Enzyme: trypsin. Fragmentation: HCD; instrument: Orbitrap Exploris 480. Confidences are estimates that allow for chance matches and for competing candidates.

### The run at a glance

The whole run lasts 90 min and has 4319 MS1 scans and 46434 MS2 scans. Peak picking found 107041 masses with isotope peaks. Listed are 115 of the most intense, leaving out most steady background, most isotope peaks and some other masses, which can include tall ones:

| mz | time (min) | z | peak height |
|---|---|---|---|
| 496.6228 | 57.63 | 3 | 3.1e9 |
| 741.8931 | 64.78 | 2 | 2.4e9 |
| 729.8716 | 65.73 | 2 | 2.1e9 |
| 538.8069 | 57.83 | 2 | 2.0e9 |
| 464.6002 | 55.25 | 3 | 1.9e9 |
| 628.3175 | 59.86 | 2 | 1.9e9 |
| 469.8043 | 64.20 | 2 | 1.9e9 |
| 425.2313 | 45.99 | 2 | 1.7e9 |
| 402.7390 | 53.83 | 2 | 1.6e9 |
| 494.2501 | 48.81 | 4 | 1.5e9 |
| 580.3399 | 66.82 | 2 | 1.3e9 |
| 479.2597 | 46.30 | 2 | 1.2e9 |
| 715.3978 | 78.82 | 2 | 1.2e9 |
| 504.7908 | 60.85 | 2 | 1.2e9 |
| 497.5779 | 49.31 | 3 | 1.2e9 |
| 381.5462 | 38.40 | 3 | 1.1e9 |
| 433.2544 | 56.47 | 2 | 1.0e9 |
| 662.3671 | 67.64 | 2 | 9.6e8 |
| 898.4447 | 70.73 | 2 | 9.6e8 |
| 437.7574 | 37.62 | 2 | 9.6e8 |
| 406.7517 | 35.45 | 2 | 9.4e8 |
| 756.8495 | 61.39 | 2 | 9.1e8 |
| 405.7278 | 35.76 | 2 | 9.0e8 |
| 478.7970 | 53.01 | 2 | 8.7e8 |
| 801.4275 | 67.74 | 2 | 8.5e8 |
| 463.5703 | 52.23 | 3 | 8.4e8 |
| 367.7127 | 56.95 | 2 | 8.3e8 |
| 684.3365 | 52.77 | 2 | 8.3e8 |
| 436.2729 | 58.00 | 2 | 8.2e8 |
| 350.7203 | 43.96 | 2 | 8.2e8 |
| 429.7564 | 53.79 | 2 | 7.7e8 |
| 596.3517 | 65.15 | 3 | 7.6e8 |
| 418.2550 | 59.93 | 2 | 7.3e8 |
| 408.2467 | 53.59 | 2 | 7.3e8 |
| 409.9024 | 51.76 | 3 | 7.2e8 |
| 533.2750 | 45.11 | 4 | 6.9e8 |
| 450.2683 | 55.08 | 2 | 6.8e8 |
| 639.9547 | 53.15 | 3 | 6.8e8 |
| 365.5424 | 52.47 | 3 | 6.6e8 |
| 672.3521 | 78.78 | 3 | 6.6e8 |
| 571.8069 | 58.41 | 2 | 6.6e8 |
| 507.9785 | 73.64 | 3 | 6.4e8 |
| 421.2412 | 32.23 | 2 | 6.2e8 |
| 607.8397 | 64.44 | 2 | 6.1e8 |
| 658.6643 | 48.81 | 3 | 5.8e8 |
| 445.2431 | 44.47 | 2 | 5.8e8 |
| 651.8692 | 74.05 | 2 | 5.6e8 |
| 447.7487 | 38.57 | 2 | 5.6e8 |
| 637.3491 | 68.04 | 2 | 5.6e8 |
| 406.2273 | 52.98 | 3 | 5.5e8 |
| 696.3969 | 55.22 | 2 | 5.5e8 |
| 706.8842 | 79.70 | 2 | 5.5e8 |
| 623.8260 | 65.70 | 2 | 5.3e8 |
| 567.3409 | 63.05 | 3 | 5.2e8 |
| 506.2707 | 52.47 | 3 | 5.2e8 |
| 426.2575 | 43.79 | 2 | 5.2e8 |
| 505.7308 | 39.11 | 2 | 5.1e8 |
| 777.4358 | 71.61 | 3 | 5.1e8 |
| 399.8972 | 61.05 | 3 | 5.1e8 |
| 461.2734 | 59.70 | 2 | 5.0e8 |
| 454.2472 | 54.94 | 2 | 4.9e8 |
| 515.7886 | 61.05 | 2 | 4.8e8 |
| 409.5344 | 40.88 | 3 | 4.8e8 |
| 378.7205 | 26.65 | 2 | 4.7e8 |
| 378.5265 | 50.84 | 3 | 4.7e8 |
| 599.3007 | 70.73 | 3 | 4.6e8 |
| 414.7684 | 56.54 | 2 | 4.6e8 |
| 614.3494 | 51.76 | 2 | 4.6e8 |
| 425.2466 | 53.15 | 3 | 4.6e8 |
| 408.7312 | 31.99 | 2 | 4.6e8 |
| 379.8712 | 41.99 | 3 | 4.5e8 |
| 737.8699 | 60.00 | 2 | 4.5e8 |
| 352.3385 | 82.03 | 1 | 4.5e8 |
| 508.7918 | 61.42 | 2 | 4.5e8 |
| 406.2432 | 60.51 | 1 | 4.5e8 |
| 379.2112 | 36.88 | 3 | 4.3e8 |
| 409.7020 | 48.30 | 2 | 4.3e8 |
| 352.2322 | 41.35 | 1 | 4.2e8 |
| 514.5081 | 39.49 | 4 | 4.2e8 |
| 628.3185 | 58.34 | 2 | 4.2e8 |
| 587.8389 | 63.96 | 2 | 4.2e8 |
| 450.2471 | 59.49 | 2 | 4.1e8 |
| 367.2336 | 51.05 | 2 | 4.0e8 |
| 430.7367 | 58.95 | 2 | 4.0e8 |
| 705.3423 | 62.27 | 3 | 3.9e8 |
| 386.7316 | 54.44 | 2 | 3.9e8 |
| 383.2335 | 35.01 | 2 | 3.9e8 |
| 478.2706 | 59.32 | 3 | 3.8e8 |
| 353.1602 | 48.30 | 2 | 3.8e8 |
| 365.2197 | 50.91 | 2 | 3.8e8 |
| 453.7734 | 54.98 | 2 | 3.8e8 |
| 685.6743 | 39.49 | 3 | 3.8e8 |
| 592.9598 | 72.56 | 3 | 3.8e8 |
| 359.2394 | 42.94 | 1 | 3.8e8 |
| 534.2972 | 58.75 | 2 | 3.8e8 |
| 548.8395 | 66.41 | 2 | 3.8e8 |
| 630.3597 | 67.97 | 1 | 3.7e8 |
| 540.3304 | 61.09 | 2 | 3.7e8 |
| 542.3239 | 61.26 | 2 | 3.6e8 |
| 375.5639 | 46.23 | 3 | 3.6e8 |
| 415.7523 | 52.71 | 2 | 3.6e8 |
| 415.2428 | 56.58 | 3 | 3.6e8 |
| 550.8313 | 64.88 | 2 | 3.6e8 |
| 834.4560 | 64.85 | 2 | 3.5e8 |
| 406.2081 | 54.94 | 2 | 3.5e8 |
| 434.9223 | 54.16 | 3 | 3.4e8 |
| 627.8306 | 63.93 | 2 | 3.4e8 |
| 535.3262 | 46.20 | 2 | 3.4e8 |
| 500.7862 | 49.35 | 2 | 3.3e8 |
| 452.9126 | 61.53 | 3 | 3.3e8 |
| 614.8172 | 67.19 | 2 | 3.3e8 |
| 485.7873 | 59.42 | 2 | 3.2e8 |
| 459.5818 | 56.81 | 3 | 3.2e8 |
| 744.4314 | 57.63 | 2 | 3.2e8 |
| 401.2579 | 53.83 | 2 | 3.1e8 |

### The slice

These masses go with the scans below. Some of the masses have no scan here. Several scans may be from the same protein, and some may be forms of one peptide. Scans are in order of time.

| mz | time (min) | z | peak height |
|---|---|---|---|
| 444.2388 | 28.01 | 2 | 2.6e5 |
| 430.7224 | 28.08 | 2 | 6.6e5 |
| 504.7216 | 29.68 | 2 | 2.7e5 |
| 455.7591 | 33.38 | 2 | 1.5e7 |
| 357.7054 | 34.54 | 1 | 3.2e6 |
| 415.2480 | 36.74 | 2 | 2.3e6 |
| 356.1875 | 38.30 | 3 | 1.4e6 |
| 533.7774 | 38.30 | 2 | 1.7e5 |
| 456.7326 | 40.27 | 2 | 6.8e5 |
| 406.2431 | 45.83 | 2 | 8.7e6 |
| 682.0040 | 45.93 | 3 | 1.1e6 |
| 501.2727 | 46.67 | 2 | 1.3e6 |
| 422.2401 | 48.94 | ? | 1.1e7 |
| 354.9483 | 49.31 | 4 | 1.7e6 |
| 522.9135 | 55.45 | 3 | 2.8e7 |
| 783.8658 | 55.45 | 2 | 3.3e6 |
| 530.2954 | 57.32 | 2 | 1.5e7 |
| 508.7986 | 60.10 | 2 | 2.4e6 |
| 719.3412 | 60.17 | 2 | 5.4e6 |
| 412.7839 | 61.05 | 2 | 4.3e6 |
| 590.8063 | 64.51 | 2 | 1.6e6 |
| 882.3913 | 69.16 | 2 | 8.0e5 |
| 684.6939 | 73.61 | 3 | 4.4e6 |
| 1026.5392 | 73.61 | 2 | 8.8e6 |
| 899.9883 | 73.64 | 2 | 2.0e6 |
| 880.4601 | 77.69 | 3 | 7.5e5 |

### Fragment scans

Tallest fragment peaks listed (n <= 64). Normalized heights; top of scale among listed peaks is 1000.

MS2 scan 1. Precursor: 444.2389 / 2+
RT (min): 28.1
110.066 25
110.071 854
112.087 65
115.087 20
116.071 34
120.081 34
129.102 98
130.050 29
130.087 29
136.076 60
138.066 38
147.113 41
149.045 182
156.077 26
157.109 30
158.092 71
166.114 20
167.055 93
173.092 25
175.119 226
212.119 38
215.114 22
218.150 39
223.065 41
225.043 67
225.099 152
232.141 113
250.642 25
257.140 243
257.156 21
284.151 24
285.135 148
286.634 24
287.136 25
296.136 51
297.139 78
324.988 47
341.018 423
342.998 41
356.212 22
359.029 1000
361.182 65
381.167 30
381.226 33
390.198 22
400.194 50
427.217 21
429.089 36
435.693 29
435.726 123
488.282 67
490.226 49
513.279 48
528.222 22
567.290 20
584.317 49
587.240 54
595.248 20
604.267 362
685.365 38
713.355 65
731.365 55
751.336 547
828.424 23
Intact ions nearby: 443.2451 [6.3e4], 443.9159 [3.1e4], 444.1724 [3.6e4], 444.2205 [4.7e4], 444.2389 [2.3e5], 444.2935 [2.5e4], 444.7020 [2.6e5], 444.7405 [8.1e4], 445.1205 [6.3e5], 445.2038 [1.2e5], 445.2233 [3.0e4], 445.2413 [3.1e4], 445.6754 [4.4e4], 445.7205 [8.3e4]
Interpreted peaks: 175.119 -> y1 +R, 488.282 -> y4 +IAE, 731.365 -> y6 +QD, 400.194 -> b3 +RQD, 513.279 -> b4 +I, 257.140 -> b4 2+, 584.317 -> b5 +A, 713.355 -> b6 +E, 157.109 -> y1-H2O, 158.092 -> y1-NH3, 287.136 -> y2-NH3, 567.290 -> b5-NH3, 284.151 -> b5-NH3 2+, 685.365 -> a6, 435.726 -> precursor-NH3 2+, 112.087 -> immonium R-NH3
Interpretation: RQDIAER
Confidence in the match: 95%

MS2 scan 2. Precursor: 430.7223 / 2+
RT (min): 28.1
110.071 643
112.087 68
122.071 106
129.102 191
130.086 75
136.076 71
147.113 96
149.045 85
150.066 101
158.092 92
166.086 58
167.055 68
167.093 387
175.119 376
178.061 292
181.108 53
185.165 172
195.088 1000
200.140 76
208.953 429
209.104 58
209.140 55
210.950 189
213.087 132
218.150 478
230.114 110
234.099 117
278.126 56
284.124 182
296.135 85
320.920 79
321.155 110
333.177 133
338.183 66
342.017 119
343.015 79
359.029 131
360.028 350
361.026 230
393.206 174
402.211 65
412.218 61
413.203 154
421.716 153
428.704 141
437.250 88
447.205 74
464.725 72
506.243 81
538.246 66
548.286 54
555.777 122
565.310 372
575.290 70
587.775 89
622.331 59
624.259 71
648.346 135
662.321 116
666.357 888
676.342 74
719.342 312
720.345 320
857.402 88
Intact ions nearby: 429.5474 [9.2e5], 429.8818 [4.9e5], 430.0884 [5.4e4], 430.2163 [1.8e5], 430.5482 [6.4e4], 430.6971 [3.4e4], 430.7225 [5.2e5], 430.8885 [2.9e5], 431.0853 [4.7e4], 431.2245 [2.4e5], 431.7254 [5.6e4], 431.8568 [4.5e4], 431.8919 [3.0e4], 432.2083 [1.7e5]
Interpreted peaks: 175.119 -> y1 +R, 338.183 -> y2 +Y, 437.250 -> y3 +V, 565.310 -> y4 +Q, 666.357 -> y5 +T, 402.211 -> y6 2+ +H, 195.088 -> b2 +GH, 296.135 -> b3 +T, 158.092 -> y1-NH3, 321.155 -> y2-NH3, 548.286 -> y4-NH3, 648.346 -> y5-H2O, 393.206 -> y6-H2O 2+, 278.126 -> b3-H2O, 167.093 -> a2, 421.716 -> precursor-H2O 2+, 230.114 -> internal TQ, 110.071 -> immonium H, 112.087 -> immonium R-NH3, 136.076 -> immonium Y
Interpretation: GHTQVYR
Confidence in the match: 99%

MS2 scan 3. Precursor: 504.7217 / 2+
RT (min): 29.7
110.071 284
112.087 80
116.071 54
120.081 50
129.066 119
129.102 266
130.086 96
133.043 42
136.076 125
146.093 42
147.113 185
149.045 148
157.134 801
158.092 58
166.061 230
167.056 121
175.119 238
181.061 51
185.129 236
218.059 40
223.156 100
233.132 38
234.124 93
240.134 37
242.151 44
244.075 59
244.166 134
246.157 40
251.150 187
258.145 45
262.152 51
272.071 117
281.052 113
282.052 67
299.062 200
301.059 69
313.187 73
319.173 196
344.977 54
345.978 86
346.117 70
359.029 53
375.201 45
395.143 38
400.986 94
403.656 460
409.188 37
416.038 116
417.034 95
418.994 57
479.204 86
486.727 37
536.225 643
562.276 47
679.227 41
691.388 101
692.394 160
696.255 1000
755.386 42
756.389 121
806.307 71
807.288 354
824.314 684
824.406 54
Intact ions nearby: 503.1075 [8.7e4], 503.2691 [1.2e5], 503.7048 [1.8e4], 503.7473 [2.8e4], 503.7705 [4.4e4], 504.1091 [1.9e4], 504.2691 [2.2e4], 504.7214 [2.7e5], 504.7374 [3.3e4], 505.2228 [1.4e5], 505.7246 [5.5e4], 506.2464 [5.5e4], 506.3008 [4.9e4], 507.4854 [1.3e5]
Interpreted peaks: 175.119 -> y1 +R, 262.152 -> y2 +S, 319.173 -> y3 +G, 479.204 -> y4 +C(+57.02), 536.225 -> y5 +G, 696.255 -> y6 +C(+57.02), 824.314 -> y7 +Q, 185.129 -> b2 +AL, 313.187 -> b3 +Q, 158.092 -> y1-NH3, 679.227 -> y6-NH3, 806.307 -> y7-H2O, 807.288 -> y7-NH3, 403.656 -> y7-H2O 2+, 157.134 -> a2, 218.059 -> internal C(+57.02)G, 242.151 -> internal LQ, 346.117 -> internal QC(+57.02)G, 112.087 -> immonium R-NH3, 133.043 -> immonium C(cam)
Interpretation: ALQC(+57.02)GC(+57.02)GSR
Confidence in the match: 99%

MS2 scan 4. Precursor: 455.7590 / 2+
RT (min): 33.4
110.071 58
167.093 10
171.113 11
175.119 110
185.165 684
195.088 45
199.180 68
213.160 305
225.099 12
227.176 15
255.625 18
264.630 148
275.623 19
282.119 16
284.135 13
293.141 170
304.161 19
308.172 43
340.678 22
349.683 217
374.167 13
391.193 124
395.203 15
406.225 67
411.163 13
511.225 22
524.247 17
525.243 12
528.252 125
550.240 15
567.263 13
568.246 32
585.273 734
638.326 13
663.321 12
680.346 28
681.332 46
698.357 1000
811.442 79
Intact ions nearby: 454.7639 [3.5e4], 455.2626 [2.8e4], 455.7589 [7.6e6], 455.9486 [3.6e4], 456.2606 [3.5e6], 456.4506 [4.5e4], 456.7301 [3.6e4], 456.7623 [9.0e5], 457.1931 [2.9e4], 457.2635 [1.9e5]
Interpreted peaks: 175.119 -> y1 +R, 304.161 -> y2 +E, 391.193 -> y3 +S, 528.252 -> y4 +H, 264.630 -> y4 2+, 585.273 -> y5 +G, 293.141 -> y5 2+, 698.357 -> y6 +I, 349.683 -> y6 2+, 811.442 -> y7 +I, 406.225 -> y7 2+, 213.160 -> b2 +VI, 374.167 -> y3-NH3, 511.225 -> y4-NH3, 255.625 -> y4-H2O 2+, 567.263 -> y5-H2O, 568.246 -> y5-NH3, 284.135 -> y5-H2O 2+, 680.346 -> y6-H2O, 681.332 -> y6-NH3, 340.678 -> y6-H2O 2+, 185.165 -> a2, 167.093 -> internal GH-CO, 171.113 -> internal IG, 195.088 -> internal GH, 199.180 -> internal II-CO, 225.099 -> internal HS, 227.176 -> internal II, 282.119 -> internal GHS, 308.172 -> internal IGH, 395.203 -> internal IGHS, 411.163 -> internal GHSE, 110.071 -> immonium H
Interpretation: VIIGHSER
Confidence in the match: 50%
Other candidates: VILGHSER (confidence 50%)
I/L variants: identical fragment masses.

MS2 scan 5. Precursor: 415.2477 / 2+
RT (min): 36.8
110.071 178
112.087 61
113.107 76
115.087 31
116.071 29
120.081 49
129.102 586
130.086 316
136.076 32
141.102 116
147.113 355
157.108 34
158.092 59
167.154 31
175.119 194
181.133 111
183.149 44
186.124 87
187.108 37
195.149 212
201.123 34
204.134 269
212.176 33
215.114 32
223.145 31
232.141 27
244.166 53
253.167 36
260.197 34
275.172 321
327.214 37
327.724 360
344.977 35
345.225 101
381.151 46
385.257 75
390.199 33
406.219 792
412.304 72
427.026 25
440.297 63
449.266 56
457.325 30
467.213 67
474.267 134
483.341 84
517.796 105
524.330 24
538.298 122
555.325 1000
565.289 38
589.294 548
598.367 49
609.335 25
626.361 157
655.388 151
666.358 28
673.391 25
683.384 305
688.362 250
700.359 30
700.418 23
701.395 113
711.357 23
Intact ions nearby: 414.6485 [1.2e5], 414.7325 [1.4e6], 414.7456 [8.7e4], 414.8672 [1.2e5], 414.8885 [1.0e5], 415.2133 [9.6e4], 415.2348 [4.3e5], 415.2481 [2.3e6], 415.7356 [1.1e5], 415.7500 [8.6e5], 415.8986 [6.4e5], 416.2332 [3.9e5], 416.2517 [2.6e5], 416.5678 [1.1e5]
Interpreted peaks: 147.113 -> y1 +K, 204.134 -> y2 +G, 275.172 -> y3 +A, 390.199 -> y4 +D, 673.391 -> y7 +LGI, 327.214 -> b3 +RLG, 440.297 -> b4 +I, 555.325 -> b5 +D, 626.361 -> b6 +A, 683.384 -> b7 +G, 129.102 -> y1-H2O, 130.086 -> y1-NH3, 186.124 -> y2-H2O, 187.108 -> y2-NH3, 253.167 -> b2-NH3, 538.298 -> b5-NH3, 609.335 -> b6-NH3, 666.358 -> b7-NH3, 412.304 -> a4, 598.367 -> a6, 655.388 -> a7, 112.087 -> immonium R-NH3
Interpretation: RLGIDAGK
Confidence in the match: 99%

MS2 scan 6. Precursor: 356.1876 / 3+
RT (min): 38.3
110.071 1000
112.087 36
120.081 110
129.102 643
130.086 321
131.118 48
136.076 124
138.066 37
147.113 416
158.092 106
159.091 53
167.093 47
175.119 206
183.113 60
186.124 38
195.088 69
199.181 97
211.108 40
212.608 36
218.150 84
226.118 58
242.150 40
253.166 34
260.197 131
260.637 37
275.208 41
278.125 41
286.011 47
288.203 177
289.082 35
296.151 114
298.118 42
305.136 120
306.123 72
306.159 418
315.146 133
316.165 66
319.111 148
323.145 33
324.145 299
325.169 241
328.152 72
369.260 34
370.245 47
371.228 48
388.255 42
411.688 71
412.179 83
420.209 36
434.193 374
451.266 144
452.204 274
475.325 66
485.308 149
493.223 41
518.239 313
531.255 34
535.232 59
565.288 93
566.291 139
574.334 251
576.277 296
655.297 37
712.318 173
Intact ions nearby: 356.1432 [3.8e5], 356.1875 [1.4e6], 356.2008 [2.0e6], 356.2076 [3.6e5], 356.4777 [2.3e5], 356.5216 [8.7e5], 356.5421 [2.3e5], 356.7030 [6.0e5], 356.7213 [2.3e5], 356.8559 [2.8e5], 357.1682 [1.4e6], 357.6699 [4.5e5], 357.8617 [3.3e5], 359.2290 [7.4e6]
Interpreted peaks: 175.119 -> y1 +R, 306.159 -> y2 +M, 518.239 -> y4 +PD, 655.297 -> y5 +H, 328.152 -> y5 2+, 712.318 -> y6 +G, 158.092 -> y1-NH3, 411.688 -> y7-H2O 2+, 412.179 -> y7-NH3 2+, 199.181 -> a2, 323.145 -> internal QGH, 110.071 -> immonium H, 112.087 -> immonium R-NH3
Interpretation: ILQGHPDMR
Confidence in the match: 99%

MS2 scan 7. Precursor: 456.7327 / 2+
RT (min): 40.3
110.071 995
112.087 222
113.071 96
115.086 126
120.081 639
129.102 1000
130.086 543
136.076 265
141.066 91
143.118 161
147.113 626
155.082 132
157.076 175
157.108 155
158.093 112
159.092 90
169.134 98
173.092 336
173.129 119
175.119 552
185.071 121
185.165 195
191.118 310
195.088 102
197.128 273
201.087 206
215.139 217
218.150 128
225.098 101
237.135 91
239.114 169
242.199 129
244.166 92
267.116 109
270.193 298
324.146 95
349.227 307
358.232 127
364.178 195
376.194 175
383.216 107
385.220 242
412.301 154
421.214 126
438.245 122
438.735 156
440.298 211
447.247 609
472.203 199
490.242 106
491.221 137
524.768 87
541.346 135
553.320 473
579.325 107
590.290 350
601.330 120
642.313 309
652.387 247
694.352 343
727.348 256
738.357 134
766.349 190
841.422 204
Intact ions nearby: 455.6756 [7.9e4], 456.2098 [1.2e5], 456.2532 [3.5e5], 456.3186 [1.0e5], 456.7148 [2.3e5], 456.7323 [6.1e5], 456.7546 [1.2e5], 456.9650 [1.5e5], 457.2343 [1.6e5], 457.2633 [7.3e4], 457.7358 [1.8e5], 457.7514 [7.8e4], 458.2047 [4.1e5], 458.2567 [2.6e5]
Interpreted peaks: 147.113 -> y1 +K, 579.325 -> y4 +RFE, 694.352 -> y5 +D, 841.422 -> y6 +F, 421.214 -> y6 2+, 490.242 -> b4, 766.349 -> b6 +FE, 129.102 -> y1-H2O, 130.086 -> y1-NH3, 191.118 -> a2, 738.357 -> a6, 112.087 -> immonium R-NH3, 120.081 -> immonium F
Interpretation: AFDRFEK
Confidence in the match: 98%

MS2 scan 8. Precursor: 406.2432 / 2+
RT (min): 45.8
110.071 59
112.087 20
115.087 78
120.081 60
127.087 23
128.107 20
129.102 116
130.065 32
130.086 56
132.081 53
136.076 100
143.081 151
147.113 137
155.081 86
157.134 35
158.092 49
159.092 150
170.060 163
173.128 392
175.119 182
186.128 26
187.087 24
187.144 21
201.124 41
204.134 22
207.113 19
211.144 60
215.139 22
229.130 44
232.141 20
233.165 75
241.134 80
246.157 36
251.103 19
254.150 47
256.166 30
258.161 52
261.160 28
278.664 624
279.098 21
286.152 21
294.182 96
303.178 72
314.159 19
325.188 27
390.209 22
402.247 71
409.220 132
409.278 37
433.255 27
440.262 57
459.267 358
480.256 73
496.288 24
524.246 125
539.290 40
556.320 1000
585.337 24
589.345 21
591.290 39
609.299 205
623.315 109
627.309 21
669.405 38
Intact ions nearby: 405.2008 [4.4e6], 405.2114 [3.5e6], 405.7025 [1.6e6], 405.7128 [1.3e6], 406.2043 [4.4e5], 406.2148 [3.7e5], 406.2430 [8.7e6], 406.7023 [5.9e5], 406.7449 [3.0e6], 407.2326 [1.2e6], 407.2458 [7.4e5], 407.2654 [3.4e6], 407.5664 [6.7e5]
Interpreted peaks: 175.119 -> y1 +R, 232.141 -> y2 +G, 303.178 -> y3 +A, 402.247 -> y4 +V, 459.267 -> y5 +G, 556.320 -> y6 +P, 278.664 -> y6 2+, 669.405 -> y7 +L, 143.081 -> b2 +AA, 256.166 -> b3 +L, 158.092 -> y1-NH3, 286.152 -> y3-NH3, 539.290 -> y6-NH3, 115.087 -> a2, 127.087 -> internal PG-CO, 155.081 -> internal PG, 211.144 -> internal LP, 254.150 -> internal PGV, 325.188 -> internal PGVA, 112.087 -> immonium R-NH3
Interpretation: AALPGVAGR
Confidence in the match: 99%

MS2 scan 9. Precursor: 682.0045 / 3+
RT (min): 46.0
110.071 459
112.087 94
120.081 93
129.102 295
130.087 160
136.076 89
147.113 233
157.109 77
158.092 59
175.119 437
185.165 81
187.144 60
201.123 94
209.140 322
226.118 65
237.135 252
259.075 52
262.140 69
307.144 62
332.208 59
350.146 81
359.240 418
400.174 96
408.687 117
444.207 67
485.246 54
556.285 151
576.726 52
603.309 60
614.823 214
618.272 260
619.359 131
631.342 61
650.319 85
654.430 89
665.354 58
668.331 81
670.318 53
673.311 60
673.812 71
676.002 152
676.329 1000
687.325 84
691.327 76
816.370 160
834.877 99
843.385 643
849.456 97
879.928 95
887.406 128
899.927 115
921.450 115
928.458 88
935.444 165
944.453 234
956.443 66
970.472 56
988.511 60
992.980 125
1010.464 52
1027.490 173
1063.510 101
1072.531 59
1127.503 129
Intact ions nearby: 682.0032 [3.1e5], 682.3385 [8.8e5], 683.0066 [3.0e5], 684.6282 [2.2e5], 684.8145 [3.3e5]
Interpreted peaks: 175.119 -> y1 +R, 359.240 -> y3 +LA, 603.309 -> y5 +ED, 614.823 -> y11 2+, 879.928 -> y16 2+, 944.453 -> y17 2+ +E, 485.246 -> b4, 556.285 -> b5 +A, 687.325 -> b6 +M, 816.370 -> b7 +E, 408.687 -> b7 2+, 887.406 -> b8 +A, 444.207 -> b8 2+, 843.385 -> b15 2+, 899.927 -> b16 2+ +L, 935.444 -> b17 2+ +A, 157.109 -> y1-H2O, 158.092 -> y1-NH3, 970.472 -> y8-NH3, 1027.490 -> y9-NH3, 400.174 -> b7-NH3 2+, 834.877 -> b15-NH3 2+, 676.002 -> precursor-H2O 3+, 676.329 -> precursor-NH3 3+, 112.087 -> immonium R-NH3
Interpretation: REAQAMEALGNNREDLAR
Confidence in the match: 99%

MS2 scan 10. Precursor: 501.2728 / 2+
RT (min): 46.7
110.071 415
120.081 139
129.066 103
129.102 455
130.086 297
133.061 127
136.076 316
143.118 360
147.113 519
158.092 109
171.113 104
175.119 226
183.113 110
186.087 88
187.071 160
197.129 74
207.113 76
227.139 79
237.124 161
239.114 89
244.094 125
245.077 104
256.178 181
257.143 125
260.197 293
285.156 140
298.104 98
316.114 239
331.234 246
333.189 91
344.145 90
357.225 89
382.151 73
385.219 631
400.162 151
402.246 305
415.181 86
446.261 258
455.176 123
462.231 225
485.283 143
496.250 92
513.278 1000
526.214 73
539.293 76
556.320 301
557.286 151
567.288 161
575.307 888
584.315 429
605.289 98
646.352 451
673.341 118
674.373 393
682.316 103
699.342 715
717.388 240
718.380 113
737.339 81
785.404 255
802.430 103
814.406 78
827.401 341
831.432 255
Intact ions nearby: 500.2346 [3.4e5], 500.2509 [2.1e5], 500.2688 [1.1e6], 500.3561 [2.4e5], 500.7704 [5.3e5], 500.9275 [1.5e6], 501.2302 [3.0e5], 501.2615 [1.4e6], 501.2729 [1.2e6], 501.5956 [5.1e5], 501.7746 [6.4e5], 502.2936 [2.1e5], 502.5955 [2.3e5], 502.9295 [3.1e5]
Interpreted peaks: 175.119 -> y1 +R, 333.189 -> y3 +SA, 462.231 -> y4 +E, 646.352 -> y6 +AI, 717.388 -> y7 +A, 831.432 -> y8 +N, 171.113 -> b2 +GL, 285.156 -> b3 +N, 158.092 -> y1-NH3, 814.406 -> y8-NH3, 143.118 -> a2
Interpretation: GLNAAIESAR
Confidence in the match: 99%

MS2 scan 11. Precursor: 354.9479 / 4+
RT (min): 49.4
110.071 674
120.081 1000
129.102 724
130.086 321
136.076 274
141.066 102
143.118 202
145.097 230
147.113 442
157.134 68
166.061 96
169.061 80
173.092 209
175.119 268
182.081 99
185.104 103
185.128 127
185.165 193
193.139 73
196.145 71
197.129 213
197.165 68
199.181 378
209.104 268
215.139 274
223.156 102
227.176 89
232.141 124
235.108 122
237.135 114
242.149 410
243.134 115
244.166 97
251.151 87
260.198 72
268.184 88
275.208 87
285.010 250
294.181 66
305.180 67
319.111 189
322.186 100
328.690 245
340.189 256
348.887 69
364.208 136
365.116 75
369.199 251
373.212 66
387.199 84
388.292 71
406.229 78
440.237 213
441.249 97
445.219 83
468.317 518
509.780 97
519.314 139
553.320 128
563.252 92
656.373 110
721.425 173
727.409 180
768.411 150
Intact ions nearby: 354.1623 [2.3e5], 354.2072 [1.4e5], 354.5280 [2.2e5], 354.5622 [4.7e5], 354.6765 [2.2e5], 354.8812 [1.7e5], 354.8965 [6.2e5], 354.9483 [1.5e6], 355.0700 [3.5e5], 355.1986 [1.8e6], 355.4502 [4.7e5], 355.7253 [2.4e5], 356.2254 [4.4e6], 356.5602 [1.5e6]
Interpreted peaks: 175.119 -> y1 +R, 232.141 -> y2 +G, 369.199 -> y3 +H, 185.104 -> y3 2+, 440.237 -> y4 +A, 553.320 -> y5 +L, 768.411 -> y7 +SQ, 441.249 -> y8 2+ +I, 509.780 -> y9 2+ +H, 340.189 -> y9 3+, 373.212 -> y10 3+ +V, 169.061 -> b2-H2O, 322.186 -> internal LAH, 110.071 -> immonium H
Interpretation: EGLVHISQLAHGR
Confidence in the match: 99%

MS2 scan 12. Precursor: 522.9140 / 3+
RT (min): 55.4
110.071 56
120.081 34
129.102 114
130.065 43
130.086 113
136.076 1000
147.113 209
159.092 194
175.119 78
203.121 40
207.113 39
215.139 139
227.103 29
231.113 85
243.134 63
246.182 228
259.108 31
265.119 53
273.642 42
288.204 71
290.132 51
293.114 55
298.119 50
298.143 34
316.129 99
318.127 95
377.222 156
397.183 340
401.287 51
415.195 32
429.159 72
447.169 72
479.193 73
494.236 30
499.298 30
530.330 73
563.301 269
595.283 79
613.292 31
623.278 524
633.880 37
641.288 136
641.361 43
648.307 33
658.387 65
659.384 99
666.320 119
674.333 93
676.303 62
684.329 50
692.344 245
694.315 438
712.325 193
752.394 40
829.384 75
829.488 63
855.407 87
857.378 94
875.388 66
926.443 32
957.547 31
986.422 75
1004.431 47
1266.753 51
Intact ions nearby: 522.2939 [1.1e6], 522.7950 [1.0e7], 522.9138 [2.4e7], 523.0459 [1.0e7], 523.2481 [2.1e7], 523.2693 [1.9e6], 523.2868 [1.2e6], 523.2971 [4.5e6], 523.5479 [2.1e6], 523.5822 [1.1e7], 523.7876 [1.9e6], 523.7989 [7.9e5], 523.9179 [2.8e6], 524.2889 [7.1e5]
Interpreted peaks: 147.113 -> y1 +K, 246.182 -> y2 +V, 377.222 -> y3 +M, 563.301 -> y4 +W, 692.344 -> y5 +E, 855.407 -> y6 +Y, 926.443 -> y7 +A, 415.195 -> b3 +EER, 641.288 -> b5 +PE, 712.325 -> b6 +A, 875.388 -> b7 +Y, 1004.431 -> b8 +E, 129.102 -> y1-H2O, 130.086 -> y1-NH3, 273.642 -> y4-NH3 2+, 674.333 -> y5-H2O, 397.183 -> b3-H2O, 494.236 -> b4-H2O, 623.278 -> b5-H2O, 694.315 -> b6-H2O, 857.378 -> b7-H2O, 986.422 -> b8-H2O, 613.292 -> a5, 684.329 -> a6, 227.103 -> internal PE, 265.119 -> internal YE-CO, 290.132 -> internal WM-CO, 293.114 -> internal YE, 298.119 -> internal EW-H2O, 316.129 -> internal EW, 318.127 -> internal WM, 429.159 -> internal EWM-H2O, 447.169 -> internal EWM, 479.193 -> internal YEW, 136.076 -> immonium Y, 159.092 -> immonium W
Interpretation: EERPEAYEWMVK
Confidence in the match: 99%

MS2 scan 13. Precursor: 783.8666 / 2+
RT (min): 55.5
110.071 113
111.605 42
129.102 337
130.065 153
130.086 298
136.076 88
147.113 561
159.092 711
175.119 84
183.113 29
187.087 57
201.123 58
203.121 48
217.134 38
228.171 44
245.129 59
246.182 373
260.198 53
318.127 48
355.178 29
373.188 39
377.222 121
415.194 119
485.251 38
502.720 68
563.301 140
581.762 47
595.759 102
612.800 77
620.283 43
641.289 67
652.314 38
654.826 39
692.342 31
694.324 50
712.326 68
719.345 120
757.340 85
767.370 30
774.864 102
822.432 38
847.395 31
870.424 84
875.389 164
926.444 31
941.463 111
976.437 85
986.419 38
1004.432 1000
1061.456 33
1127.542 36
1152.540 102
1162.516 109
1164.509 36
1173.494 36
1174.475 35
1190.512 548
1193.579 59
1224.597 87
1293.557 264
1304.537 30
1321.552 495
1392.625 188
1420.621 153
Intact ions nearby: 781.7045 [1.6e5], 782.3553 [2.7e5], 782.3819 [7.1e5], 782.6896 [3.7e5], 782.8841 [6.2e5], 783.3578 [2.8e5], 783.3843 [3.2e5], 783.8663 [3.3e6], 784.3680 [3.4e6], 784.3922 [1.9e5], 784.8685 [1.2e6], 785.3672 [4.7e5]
Same neutral mass as scan 12, in a different charge state and at about the same time. Shared peaks include scan 12's b7, b8, y1, y2, y3, y4, y5 and y7.
Interpreted peaks: 147.113 -> y1 +K, 246.182 -> y2 +V, 377.222 -> y3 +M, 563.301 -> y4 +W, 692.342 -> y5 +E, 926.444 -> y7 +AY, 1152.540 -> y9 +PE, 654.826 -> y10 2+ +R, 719.345 -> y11 2+ +E, 415.194 -> b3 +EER, 641.289 -> b5 +PE, 712.326 -> b6 +A, 875.389 -> b7 +Y, 1004.432 -> b8 +E, 502.720 -> b8 2+, 1190.512 -> b9 +W, 595.759 -> b9 2+, 1321.552 -> b10 +M, 1420.621 -> b11 +V, 129.102 -> y1-H2O, 130.086 -> y1-NH3, 228.171 -> y2-H2O, 986.419 -> b8-H2O, 1173.494 -> b9-NH3, 1304.537 -> b10-NH3, 847.395 -> a7, 976.437 -> a8, 1162.516 -> a9, 1293.557 -> a10, 1392.625 -> a11, 774.864 -> precursor-H2O 2+, 318.127 -> internal WM, 136.076 -> immonium Y, 159.092 -> immonium W
Interpretation: EERPEAYEWMVK
Confidence in the match: 99%

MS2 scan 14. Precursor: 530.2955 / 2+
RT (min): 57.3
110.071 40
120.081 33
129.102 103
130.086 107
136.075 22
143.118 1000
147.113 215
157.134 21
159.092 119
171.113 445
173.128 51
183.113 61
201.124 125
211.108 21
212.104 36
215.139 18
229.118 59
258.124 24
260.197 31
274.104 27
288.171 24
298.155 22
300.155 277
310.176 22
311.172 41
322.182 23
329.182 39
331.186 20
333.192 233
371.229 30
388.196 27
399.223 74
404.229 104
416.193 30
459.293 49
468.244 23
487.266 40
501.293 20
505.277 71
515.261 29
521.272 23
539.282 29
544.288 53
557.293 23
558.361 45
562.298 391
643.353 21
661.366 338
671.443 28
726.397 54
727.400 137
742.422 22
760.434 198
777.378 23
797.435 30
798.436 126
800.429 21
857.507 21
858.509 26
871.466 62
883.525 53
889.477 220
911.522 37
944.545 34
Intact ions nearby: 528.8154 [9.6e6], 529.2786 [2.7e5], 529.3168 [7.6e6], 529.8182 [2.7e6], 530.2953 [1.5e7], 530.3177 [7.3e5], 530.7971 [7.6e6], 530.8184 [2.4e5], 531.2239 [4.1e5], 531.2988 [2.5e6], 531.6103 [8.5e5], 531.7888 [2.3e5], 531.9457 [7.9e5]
Interpreted peaks: 147.113 -> y1 +K, 333.192 -> y2 +W, 404.229 -> y3 +A, 505.277 -> y4 +T, 562.298 -> y5 +G, 661.366 -> y6 +V, 331.186 -> y6 2+, 760.434 -> y7 +V, 889.477 -> y8 +E, 171.113 -> b2 +GI, 300.155 -> b3 +E, 399.223 -> b4 +V, 727.400 -> b8, 129.102 -> y1-H2O, 130.086 -> y1-NH3, 487.266 -> y4-H2O, 544.288 -> y5-H2O, 643.353 -> y6-H2O, 322.182 -> y6-H2O 2+, 742.422 -> y7-H2O, 871.466 -> y8-H2O, 143.118 -> a2, 371.229 -> a4, 201.124 -> internal EV-CO, 211.108 -> internal EV-H2O, 229.118 -> internal EV, 258.124 -> internal AW, 329.182 -> internal VGTA, 416.193 -> internal GTAW, 159.092 -> immonium W
Interpretation: GIEVVGTAWK
Confidence in the match: 99%

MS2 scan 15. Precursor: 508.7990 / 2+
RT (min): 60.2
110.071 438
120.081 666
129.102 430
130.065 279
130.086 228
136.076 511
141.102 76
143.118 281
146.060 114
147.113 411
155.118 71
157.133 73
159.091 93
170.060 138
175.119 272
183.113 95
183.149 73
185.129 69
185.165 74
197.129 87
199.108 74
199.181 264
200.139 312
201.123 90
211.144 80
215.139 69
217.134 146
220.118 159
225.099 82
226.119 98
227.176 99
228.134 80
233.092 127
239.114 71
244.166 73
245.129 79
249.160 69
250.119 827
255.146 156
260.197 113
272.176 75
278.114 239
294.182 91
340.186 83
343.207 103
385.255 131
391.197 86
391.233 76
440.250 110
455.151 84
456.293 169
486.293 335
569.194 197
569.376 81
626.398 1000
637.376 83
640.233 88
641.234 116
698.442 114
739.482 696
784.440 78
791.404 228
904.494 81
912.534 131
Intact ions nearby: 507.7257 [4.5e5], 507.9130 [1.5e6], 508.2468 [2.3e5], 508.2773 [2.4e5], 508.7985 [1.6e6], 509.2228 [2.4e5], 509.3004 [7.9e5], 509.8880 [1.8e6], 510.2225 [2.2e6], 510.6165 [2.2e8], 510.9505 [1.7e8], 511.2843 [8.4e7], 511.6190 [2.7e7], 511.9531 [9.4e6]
Interpreted peaks: 175.119 -> y1 +R, 343.207 -> y3 +AP, 456.293 -> y4 +L, 569.376 -> y5 +L, 626.398 -> y6 +G, 739.482 -> y7 +I, 278.114 -> b2 +NY, 391.197 -> b3 +I, 255.146 -> y2-NH3, 250.119 -> a2, 136.076 -> immonium Y
Interpretation: NYIGLLAPR
Confidence in the match: 99%

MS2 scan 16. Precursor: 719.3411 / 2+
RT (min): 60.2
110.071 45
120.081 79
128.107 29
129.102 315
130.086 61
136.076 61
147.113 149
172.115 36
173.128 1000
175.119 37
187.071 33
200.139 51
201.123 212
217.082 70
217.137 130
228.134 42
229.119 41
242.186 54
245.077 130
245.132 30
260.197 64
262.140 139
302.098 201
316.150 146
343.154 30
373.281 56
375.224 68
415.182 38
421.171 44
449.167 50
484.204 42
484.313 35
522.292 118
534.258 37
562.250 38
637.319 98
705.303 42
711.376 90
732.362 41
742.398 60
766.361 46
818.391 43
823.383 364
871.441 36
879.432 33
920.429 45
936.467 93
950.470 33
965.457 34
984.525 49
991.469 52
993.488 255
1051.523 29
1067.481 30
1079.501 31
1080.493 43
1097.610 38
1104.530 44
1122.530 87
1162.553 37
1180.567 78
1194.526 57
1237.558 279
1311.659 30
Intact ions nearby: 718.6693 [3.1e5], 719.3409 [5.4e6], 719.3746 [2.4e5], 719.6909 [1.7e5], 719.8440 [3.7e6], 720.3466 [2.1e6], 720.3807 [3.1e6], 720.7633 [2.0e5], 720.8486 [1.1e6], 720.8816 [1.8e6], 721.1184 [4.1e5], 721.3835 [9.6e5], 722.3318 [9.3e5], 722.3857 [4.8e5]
Interpreted peaks: 147.113 -> y1 +K, 262.140 -> y2 +D, 375.224 -> y3 +I, 522.292 -> y4 +F, 637.319 -> y5 +D, 766.361 -> y6 +E, 823.383 -> y7 +G, 936.467 -> y8 +L, 993.488 -> y9 +G, 1122.530 -> y10 +E, 1237.558 -> y11 +D, 201.123 -> b2 +SI, 316.150 -> b3 +D, 129.102 -> y1-H2O, 130.086 -> y1-NH3, 1104.530 -> y10-H2O, 484.204 -> b5-H2O, 173.128 -> a2, 187.071 -> internal EG, 217.082 -> internal DE-CO, 228.134 -> internal GLG, 229.119 -> internal ID, 245.077 -> internal DE, 302.098 -> internal DEG, 415.182 -> internal IDEG, 449.167 -> internal GEDF, 120.081 -> immonium F
Interpretation: SIDEGLGEDFIDK
Confidence in the match: 99%
Further peaks fit a co-eluting peptide: MLNDFLNDAEEK, charge 2, m/z 719.83; its peaks: 245.132 -> b2, 705.303 -> y6, 818.391 -> y7, 965.457 -> y8, 1194.526 -> y10

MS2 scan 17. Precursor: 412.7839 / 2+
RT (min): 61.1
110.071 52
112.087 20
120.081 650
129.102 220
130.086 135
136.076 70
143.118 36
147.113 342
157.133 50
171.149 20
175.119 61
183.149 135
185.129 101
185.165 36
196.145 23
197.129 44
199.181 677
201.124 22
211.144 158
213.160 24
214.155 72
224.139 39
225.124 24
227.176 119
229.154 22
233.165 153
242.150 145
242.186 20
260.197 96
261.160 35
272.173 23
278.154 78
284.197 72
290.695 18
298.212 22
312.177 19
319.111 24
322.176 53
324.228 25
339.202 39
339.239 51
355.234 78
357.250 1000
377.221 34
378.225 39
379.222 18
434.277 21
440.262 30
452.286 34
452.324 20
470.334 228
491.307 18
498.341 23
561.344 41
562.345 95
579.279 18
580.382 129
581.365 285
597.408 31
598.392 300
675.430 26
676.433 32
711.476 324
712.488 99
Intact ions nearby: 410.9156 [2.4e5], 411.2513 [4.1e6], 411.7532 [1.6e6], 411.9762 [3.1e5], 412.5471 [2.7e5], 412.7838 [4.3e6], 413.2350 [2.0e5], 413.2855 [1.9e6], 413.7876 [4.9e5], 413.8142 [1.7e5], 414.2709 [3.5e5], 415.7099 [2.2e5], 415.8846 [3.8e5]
Interpreted peaks: 147.113 -> y1 +K, 260.197 -> y2 +I, 357.250 -> y3 +P, 470.334 -> y4 +L, 242.150 -> b3 +VAA, 355.234 -> b4 +L, 129.102 -> y1-H2O, 130.086 -> y1-NH3, 242.186 -> y2-H2O, 339.239 -> y3-H2O, 452.324 -> y4-H2O, 224.139 -> b3-H2O, 143.118 -> a2, 214.155 -> a3, 298.212 -> internal ALL, 324.228 -> internal LLP
Interpretation: VAALLPIK
Confidence in the match: 85%
Other candidates: something else (confidence 15%)

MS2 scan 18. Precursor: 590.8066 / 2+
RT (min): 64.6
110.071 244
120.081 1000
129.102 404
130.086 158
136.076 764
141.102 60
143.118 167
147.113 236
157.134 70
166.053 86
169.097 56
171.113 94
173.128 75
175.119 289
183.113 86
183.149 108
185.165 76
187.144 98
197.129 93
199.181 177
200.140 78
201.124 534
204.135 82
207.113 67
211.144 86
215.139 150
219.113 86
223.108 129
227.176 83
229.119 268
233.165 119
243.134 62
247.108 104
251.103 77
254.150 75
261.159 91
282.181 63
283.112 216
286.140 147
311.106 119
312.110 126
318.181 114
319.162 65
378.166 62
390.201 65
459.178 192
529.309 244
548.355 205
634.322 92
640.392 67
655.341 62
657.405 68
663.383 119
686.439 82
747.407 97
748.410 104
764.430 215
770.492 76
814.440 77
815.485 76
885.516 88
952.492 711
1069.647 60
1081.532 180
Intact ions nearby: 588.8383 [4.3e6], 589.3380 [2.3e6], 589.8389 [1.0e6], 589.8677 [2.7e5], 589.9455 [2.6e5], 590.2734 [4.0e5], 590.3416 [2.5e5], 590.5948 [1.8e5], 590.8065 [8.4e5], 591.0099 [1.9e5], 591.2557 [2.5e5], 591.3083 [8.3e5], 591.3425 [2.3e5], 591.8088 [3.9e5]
Interpreted peaks: 175.119 -> y1 +R, 548.355 -> y4 +FLI, 663.383 -> y5 +D, 764.430 -> y6 +T, 952.492 -> y8 +GM, 1081.532 -> y9 +E, 229.119 -> b2 +VE, 286.140 -> b3 +G, 747.407 -> y6-NH3, 201.124 -> a2, 120.081 -> immonium F
Interpretation: VEGMTDFLIR
Confidence in the match: 99%

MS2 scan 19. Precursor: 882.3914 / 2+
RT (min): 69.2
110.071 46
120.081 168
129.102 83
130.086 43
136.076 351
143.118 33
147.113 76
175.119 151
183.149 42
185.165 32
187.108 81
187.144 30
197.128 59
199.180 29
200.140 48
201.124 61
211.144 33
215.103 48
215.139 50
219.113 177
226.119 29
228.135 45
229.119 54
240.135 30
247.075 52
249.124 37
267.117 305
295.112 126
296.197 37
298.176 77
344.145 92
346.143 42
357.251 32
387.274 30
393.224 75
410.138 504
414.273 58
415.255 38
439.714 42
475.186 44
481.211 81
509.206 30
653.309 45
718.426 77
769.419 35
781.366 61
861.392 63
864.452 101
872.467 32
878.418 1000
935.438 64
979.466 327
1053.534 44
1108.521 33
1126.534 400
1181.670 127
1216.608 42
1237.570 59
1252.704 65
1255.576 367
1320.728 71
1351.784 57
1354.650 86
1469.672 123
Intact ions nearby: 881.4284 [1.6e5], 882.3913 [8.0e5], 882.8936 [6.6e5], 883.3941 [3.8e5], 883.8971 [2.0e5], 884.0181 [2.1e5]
Interpreted peaks: 175.119 -> y1 +R, 393.224 -> y3 +AF, 653.309 -> y5 +ME, 781.366 -> y7 +GA, 878.418 -> y8 +P, 439.714 -> y8 2+, 979.466 -> y9 +T, 1126.534 -> y10 +F, 1255.576 -> y11 +E, 1354.650 -> y12 +V, 1469.672 -> y13 +D, 295.112 -> b2 +YM, 410.138 -> b3 +D, 509.206 -> b4 +V, 861.392 -> y8-NH3, 1108.521 -> y10-H2O, 1237.570 -> y11-H2O, 267.117 -> a2, 481.211 -> a4, 187.108 -> internal DV-CO, 201.124 -> internal VE-CO, 215.103 -> internal DV, 219.113 -> internal AF, 226.119 -> internal PGA, 229.119 -> internal VE, 247.075 -> internal MD, 249.124 -> internal FT, 344.145 -> internal DVE, 346.143 -> internal MDV, 475.186 -> internal MDVE, 120.081 -> immonium F, 136.076 -> immonium Y
Interpretation: YMDVEFTPGAMEAFR
Confidence in the match: 99%

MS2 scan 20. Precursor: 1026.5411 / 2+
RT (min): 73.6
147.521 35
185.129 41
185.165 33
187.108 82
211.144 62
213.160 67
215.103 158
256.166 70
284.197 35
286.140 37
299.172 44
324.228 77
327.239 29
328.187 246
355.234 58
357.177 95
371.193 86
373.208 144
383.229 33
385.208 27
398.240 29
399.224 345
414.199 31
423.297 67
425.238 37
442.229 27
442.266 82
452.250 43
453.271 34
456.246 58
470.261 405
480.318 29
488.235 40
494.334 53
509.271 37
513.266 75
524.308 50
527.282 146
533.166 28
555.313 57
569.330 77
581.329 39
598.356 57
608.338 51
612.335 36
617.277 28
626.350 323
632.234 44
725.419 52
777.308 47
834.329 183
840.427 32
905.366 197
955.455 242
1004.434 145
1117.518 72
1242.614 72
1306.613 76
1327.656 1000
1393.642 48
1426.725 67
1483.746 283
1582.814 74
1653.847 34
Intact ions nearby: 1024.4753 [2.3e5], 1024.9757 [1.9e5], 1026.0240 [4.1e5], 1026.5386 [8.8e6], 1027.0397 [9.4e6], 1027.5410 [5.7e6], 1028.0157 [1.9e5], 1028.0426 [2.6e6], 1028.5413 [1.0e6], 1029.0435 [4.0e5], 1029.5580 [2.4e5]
Interpreted peaks: 373.208 -> y3 +PEK, 488.235 -> y4 +D, 617.277 -> y5 +E, 777.308 -> y6 +C(+57.02), 834.329 -> y7 +G, 905.366 -> y8 +A, 1004.434 -> y9 +V, 1117.518 -> y10 +I, 1327.656 -> y12 +PL, 1426.725 -> y13 +V, 1483.746 -> y14 +G, 1582.814 -> y15 +V, 1653.847 -> y16 +A, 215.103 -> b2 +DV, 328.187 -> b3 +L, 399.224 -> b4 +A, 470.261 -> b5 +A, 569.330 -> b6 +V, 626.350 -> b7 +G, 725.419 -> b8 +V, 452.250 -> b5-H2O, 608.338 -> b7-H2O, 187.108 -> a2, 442.266 -> a5, 598.356 -> a7, 185.129 -> internal LA, 185.165 -> internal VL-CO, 211.144 -> internal PL, 213.160 -> internal VL, 256.166 -> internal LAA, 284.197 -> internal VLA, 299.172 -> internal AAVG, 324.228 -> internal PLI, 355.234 -> internal VLAA, 423.297 -> internal VPLI, 494.334 -> internal PLIVA
Interpretation: DVLAAVGVPLIVAGC(+57.02)EDPEK
Confidence in the match: 99%

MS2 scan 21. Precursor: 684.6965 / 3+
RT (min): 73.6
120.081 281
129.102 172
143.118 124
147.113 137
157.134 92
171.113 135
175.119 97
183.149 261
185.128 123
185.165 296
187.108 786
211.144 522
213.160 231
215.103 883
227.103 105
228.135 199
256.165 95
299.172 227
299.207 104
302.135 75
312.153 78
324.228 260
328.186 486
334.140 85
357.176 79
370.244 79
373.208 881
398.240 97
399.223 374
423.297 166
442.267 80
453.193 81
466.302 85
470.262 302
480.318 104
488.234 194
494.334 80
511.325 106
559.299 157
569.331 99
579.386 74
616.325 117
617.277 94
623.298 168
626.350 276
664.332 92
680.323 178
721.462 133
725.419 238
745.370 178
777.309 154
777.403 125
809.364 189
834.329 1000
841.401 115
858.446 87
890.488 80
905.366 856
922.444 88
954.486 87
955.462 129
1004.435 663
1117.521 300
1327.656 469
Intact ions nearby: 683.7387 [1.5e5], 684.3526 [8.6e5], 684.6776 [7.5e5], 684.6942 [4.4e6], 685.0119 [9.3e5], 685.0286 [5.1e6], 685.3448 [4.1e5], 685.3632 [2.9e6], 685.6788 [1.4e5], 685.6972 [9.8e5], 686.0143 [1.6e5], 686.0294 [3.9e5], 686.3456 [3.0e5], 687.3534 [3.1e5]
The same neutral mass as scan 20, in a different charge state and at about the same time. Shared peaks include that scan's y4, y5, y6, y7, y8, y9, y10 and y12.
Interpreted peaks: 147.113 -> y1 +K, 373.208 -> y3 +PE, 187.108 -> y3 2+, 488.234 -> y4 +D, 617.277 -> y5 +E, 777.309 -> y6 +C(+57.02), 834.329 -> y7 +G, 905.366 -> y8 +A, 1004.435 -> y9 +V, 1117.521 -> y10 +I, 1327.656 -> y12 +PL, 664.332 -> y12 2+, 215.103 -> b2 +DV, 328.186 -> b3 +L, 399.223 -> b4 +A, 470.262 -> b5 +A, 569.331 -> b6 +V, 626.350 -> b7 +G, 725.419 -> b8 +V, 129.102 -> y1-H2O, 442.267 -> a5, 143.118 -> internal AV-CO, 157.134 -> internal LA-CO, 171.113 -> internal AV, 183.149 -> internal PL-CO, 185.128 -> internal LA, 185.165 -> internal VL-CO, 211.144 -> internal PL, 213.160 -> internal VL, 227.103 -> internal PE, 228.135 -> internal AVG, 256.165 -> internal LAA, 299.172 -> internal AAVG, 324.228 -> internal PLI, 423.297 -> internal VPLI, 494.334 -> internal PLIVA
Interpretation: DVLAAVGVPLIVAGC(+57.02)EDPEK
Confidence in the match: 99%
Further peaks fit a co-eluting peptide: SDVINQINNVLAFPGM(+15.99)FR, charge 3, m/z 684.35; its peaks: 175.119 -> y1, 302.135 -> b3, 623.298 -> y5, 841.401 -> y7, 954.486 -> y8

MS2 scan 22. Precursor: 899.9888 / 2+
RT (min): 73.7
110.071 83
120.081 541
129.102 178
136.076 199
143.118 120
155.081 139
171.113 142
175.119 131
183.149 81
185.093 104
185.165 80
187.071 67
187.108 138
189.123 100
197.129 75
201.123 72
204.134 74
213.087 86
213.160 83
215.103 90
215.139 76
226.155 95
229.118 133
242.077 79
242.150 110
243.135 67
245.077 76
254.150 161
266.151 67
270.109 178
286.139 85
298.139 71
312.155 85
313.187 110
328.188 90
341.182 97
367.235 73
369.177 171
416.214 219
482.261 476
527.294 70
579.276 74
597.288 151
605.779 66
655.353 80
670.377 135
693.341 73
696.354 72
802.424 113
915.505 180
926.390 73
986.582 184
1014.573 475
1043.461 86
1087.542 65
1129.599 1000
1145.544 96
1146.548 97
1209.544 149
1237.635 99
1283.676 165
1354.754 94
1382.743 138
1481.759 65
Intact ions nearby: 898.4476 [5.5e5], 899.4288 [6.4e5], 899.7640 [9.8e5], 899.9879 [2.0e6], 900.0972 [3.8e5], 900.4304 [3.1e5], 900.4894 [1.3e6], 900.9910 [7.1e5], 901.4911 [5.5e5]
Interpreted peaks: 189.123 -> y2 +VA, 670.377 -> y7, 527.294 -> b5, 655.353 -> b6 +Q, 802.424 -> b7 +F, 915.505 -> b8 +L, 1014.573 -> b9 +V, 1129.599 -> b10 +D, 1283.676 -> b12 +PG, 1382.743 -> b13 +V, 171.113 -> y2-H2O, 286.139 -> y3-H2O, 986.582 -> a9, 1354.754 -> a13, 242.150 -> internal AGI, 254.150 -> internal PGV, 270.109 -> internal DPG, 312.155 -> internal VDP, 328.188 -> internal LVD, 367.235 -> internal PGVL, 369.177 -> internal VDPG, 482.261 -> internal PGVLD, 120.081 -> immonium F
Interpretation: RAGIEQFLVDPGVLDVA
Confidence in the match: 99%

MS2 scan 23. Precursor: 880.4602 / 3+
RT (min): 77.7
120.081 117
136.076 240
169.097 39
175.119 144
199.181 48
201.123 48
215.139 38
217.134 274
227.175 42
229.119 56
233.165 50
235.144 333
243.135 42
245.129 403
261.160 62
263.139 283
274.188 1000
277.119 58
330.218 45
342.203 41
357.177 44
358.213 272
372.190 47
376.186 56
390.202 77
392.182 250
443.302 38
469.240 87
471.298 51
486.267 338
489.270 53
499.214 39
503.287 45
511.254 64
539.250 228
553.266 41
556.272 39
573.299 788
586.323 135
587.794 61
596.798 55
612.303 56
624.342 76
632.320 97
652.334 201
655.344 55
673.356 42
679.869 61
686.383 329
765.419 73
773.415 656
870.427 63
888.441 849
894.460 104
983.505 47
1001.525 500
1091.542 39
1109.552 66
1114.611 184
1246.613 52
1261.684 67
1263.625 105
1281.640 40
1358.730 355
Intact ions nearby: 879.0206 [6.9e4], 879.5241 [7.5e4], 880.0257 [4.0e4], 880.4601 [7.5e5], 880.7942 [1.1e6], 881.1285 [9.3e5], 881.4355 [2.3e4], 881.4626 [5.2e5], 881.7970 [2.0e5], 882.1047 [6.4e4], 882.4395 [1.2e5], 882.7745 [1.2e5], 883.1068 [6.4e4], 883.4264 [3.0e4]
Interpreted peaks: 175.119 -> y1 +R, 274.188 -> y2 +V, 486.267 -> y4 +PD, 573.299 -> y5 +S, 686.383 -> y6 +I, 773.415 -> y7 +S, 888.441 -> y8 +D, 1001.525 -> y9 +L, 1114.611 -> y10 +L, 1261.684 -> y11 +F, 1358.730 -> y12 +P, 679.869 -> y12 2+, 263.139 -> b2 +YV, 392.182 -> b3 +E, 539.250 -> b4 +F, 652.334 -> b5 +I, 765.419 -> b6 +L, 894.460 -> b7 +E, 1109.552 -> b9 +NT, 1281.640 -> b11 +TA, 372.190 -> y3-NH3, 469.240 -> y4-NH3, 556.272 -> y5-NH3, 870.427 -> y8-H2O, 245.129 -> b2-H2O, 1091.542 -> b9-H2O, 1263.625 -> b11-H2O, 235.144 -> a2, 511.254 -> a4, 624.342 -> a5, 169.097 -> internal AP, 199.181 -> internal IL-CO, 201.123 -> internal SI, 215.139 -> internal LE-CO, 227.175 -> internal IL, 229.119 -> internal VE, 233.165 -> internal FI-CO, 243.135 -> internal LE, 261.160 -> internal FI, 277.119 -> internal EF, 342.203 -> internal LLD, 357.177 -> internal LEN, 358.213 -> internal PFL, 376.186 -> internal VEF, 390.202 -> internal EFI, 471.298 -> internal PFLL, 489.270 -> internal VEFI, 503.287 -> internal EFIL, 586.323 -> internal PFLLD, 673.356 -> internal PFLLDS, 120.081 -> immonium F, 136.076 -> immonium Y
Interpretation: YVEFILENTTAPFLLDSISPDVR
Confidence in the match: 99%

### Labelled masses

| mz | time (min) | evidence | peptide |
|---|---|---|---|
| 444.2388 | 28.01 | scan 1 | RQDIAER |
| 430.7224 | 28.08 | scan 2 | GHTQVYR |
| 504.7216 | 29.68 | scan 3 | ALQC(+57.02)GC(+57.02)GSR |
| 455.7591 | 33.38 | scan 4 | VIIGHSER (I or L uncertain) |
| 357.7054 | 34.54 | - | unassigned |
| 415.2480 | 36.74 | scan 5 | RLGIDAGK |
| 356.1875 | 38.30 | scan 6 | ILQGHPDMR |
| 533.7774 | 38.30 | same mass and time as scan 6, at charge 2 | ILQGHPDMR |
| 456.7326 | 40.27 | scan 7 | AFDRFEK |
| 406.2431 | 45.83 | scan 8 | AALPGVAGR |
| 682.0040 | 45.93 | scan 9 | REAQAMEALGNNREDLAR |
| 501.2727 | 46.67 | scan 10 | GLNAAIESAR |
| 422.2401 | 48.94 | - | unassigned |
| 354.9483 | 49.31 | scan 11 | EGLVHISQLAHGR |
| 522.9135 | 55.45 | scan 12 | EERPEAYEWMVK |
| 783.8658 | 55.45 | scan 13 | EERPEAYEWMVK |
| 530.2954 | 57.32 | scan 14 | GIEVVGTAWK |
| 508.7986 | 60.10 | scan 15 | NYIGLLAPR |
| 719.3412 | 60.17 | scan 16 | SIDEGLGEDFIDK |
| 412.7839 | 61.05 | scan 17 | VAALLPIK |
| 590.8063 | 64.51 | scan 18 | VEGMTDFLIR |
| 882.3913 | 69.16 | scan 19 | YMDVEFTPGAMEAFR |
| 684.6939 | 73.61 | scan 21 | DVLAAVGVPLIVAGC(+57.02)EDPEK |
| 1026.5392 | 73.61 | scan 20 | DVLAAVGVPLIVAGC(+57.02)EDPEK |
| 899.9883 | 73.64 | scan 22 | RAGIEQFLVDPGVLDVA |
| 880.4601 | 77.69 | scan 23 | YVEFILENTTAPFLLDSISPDVR |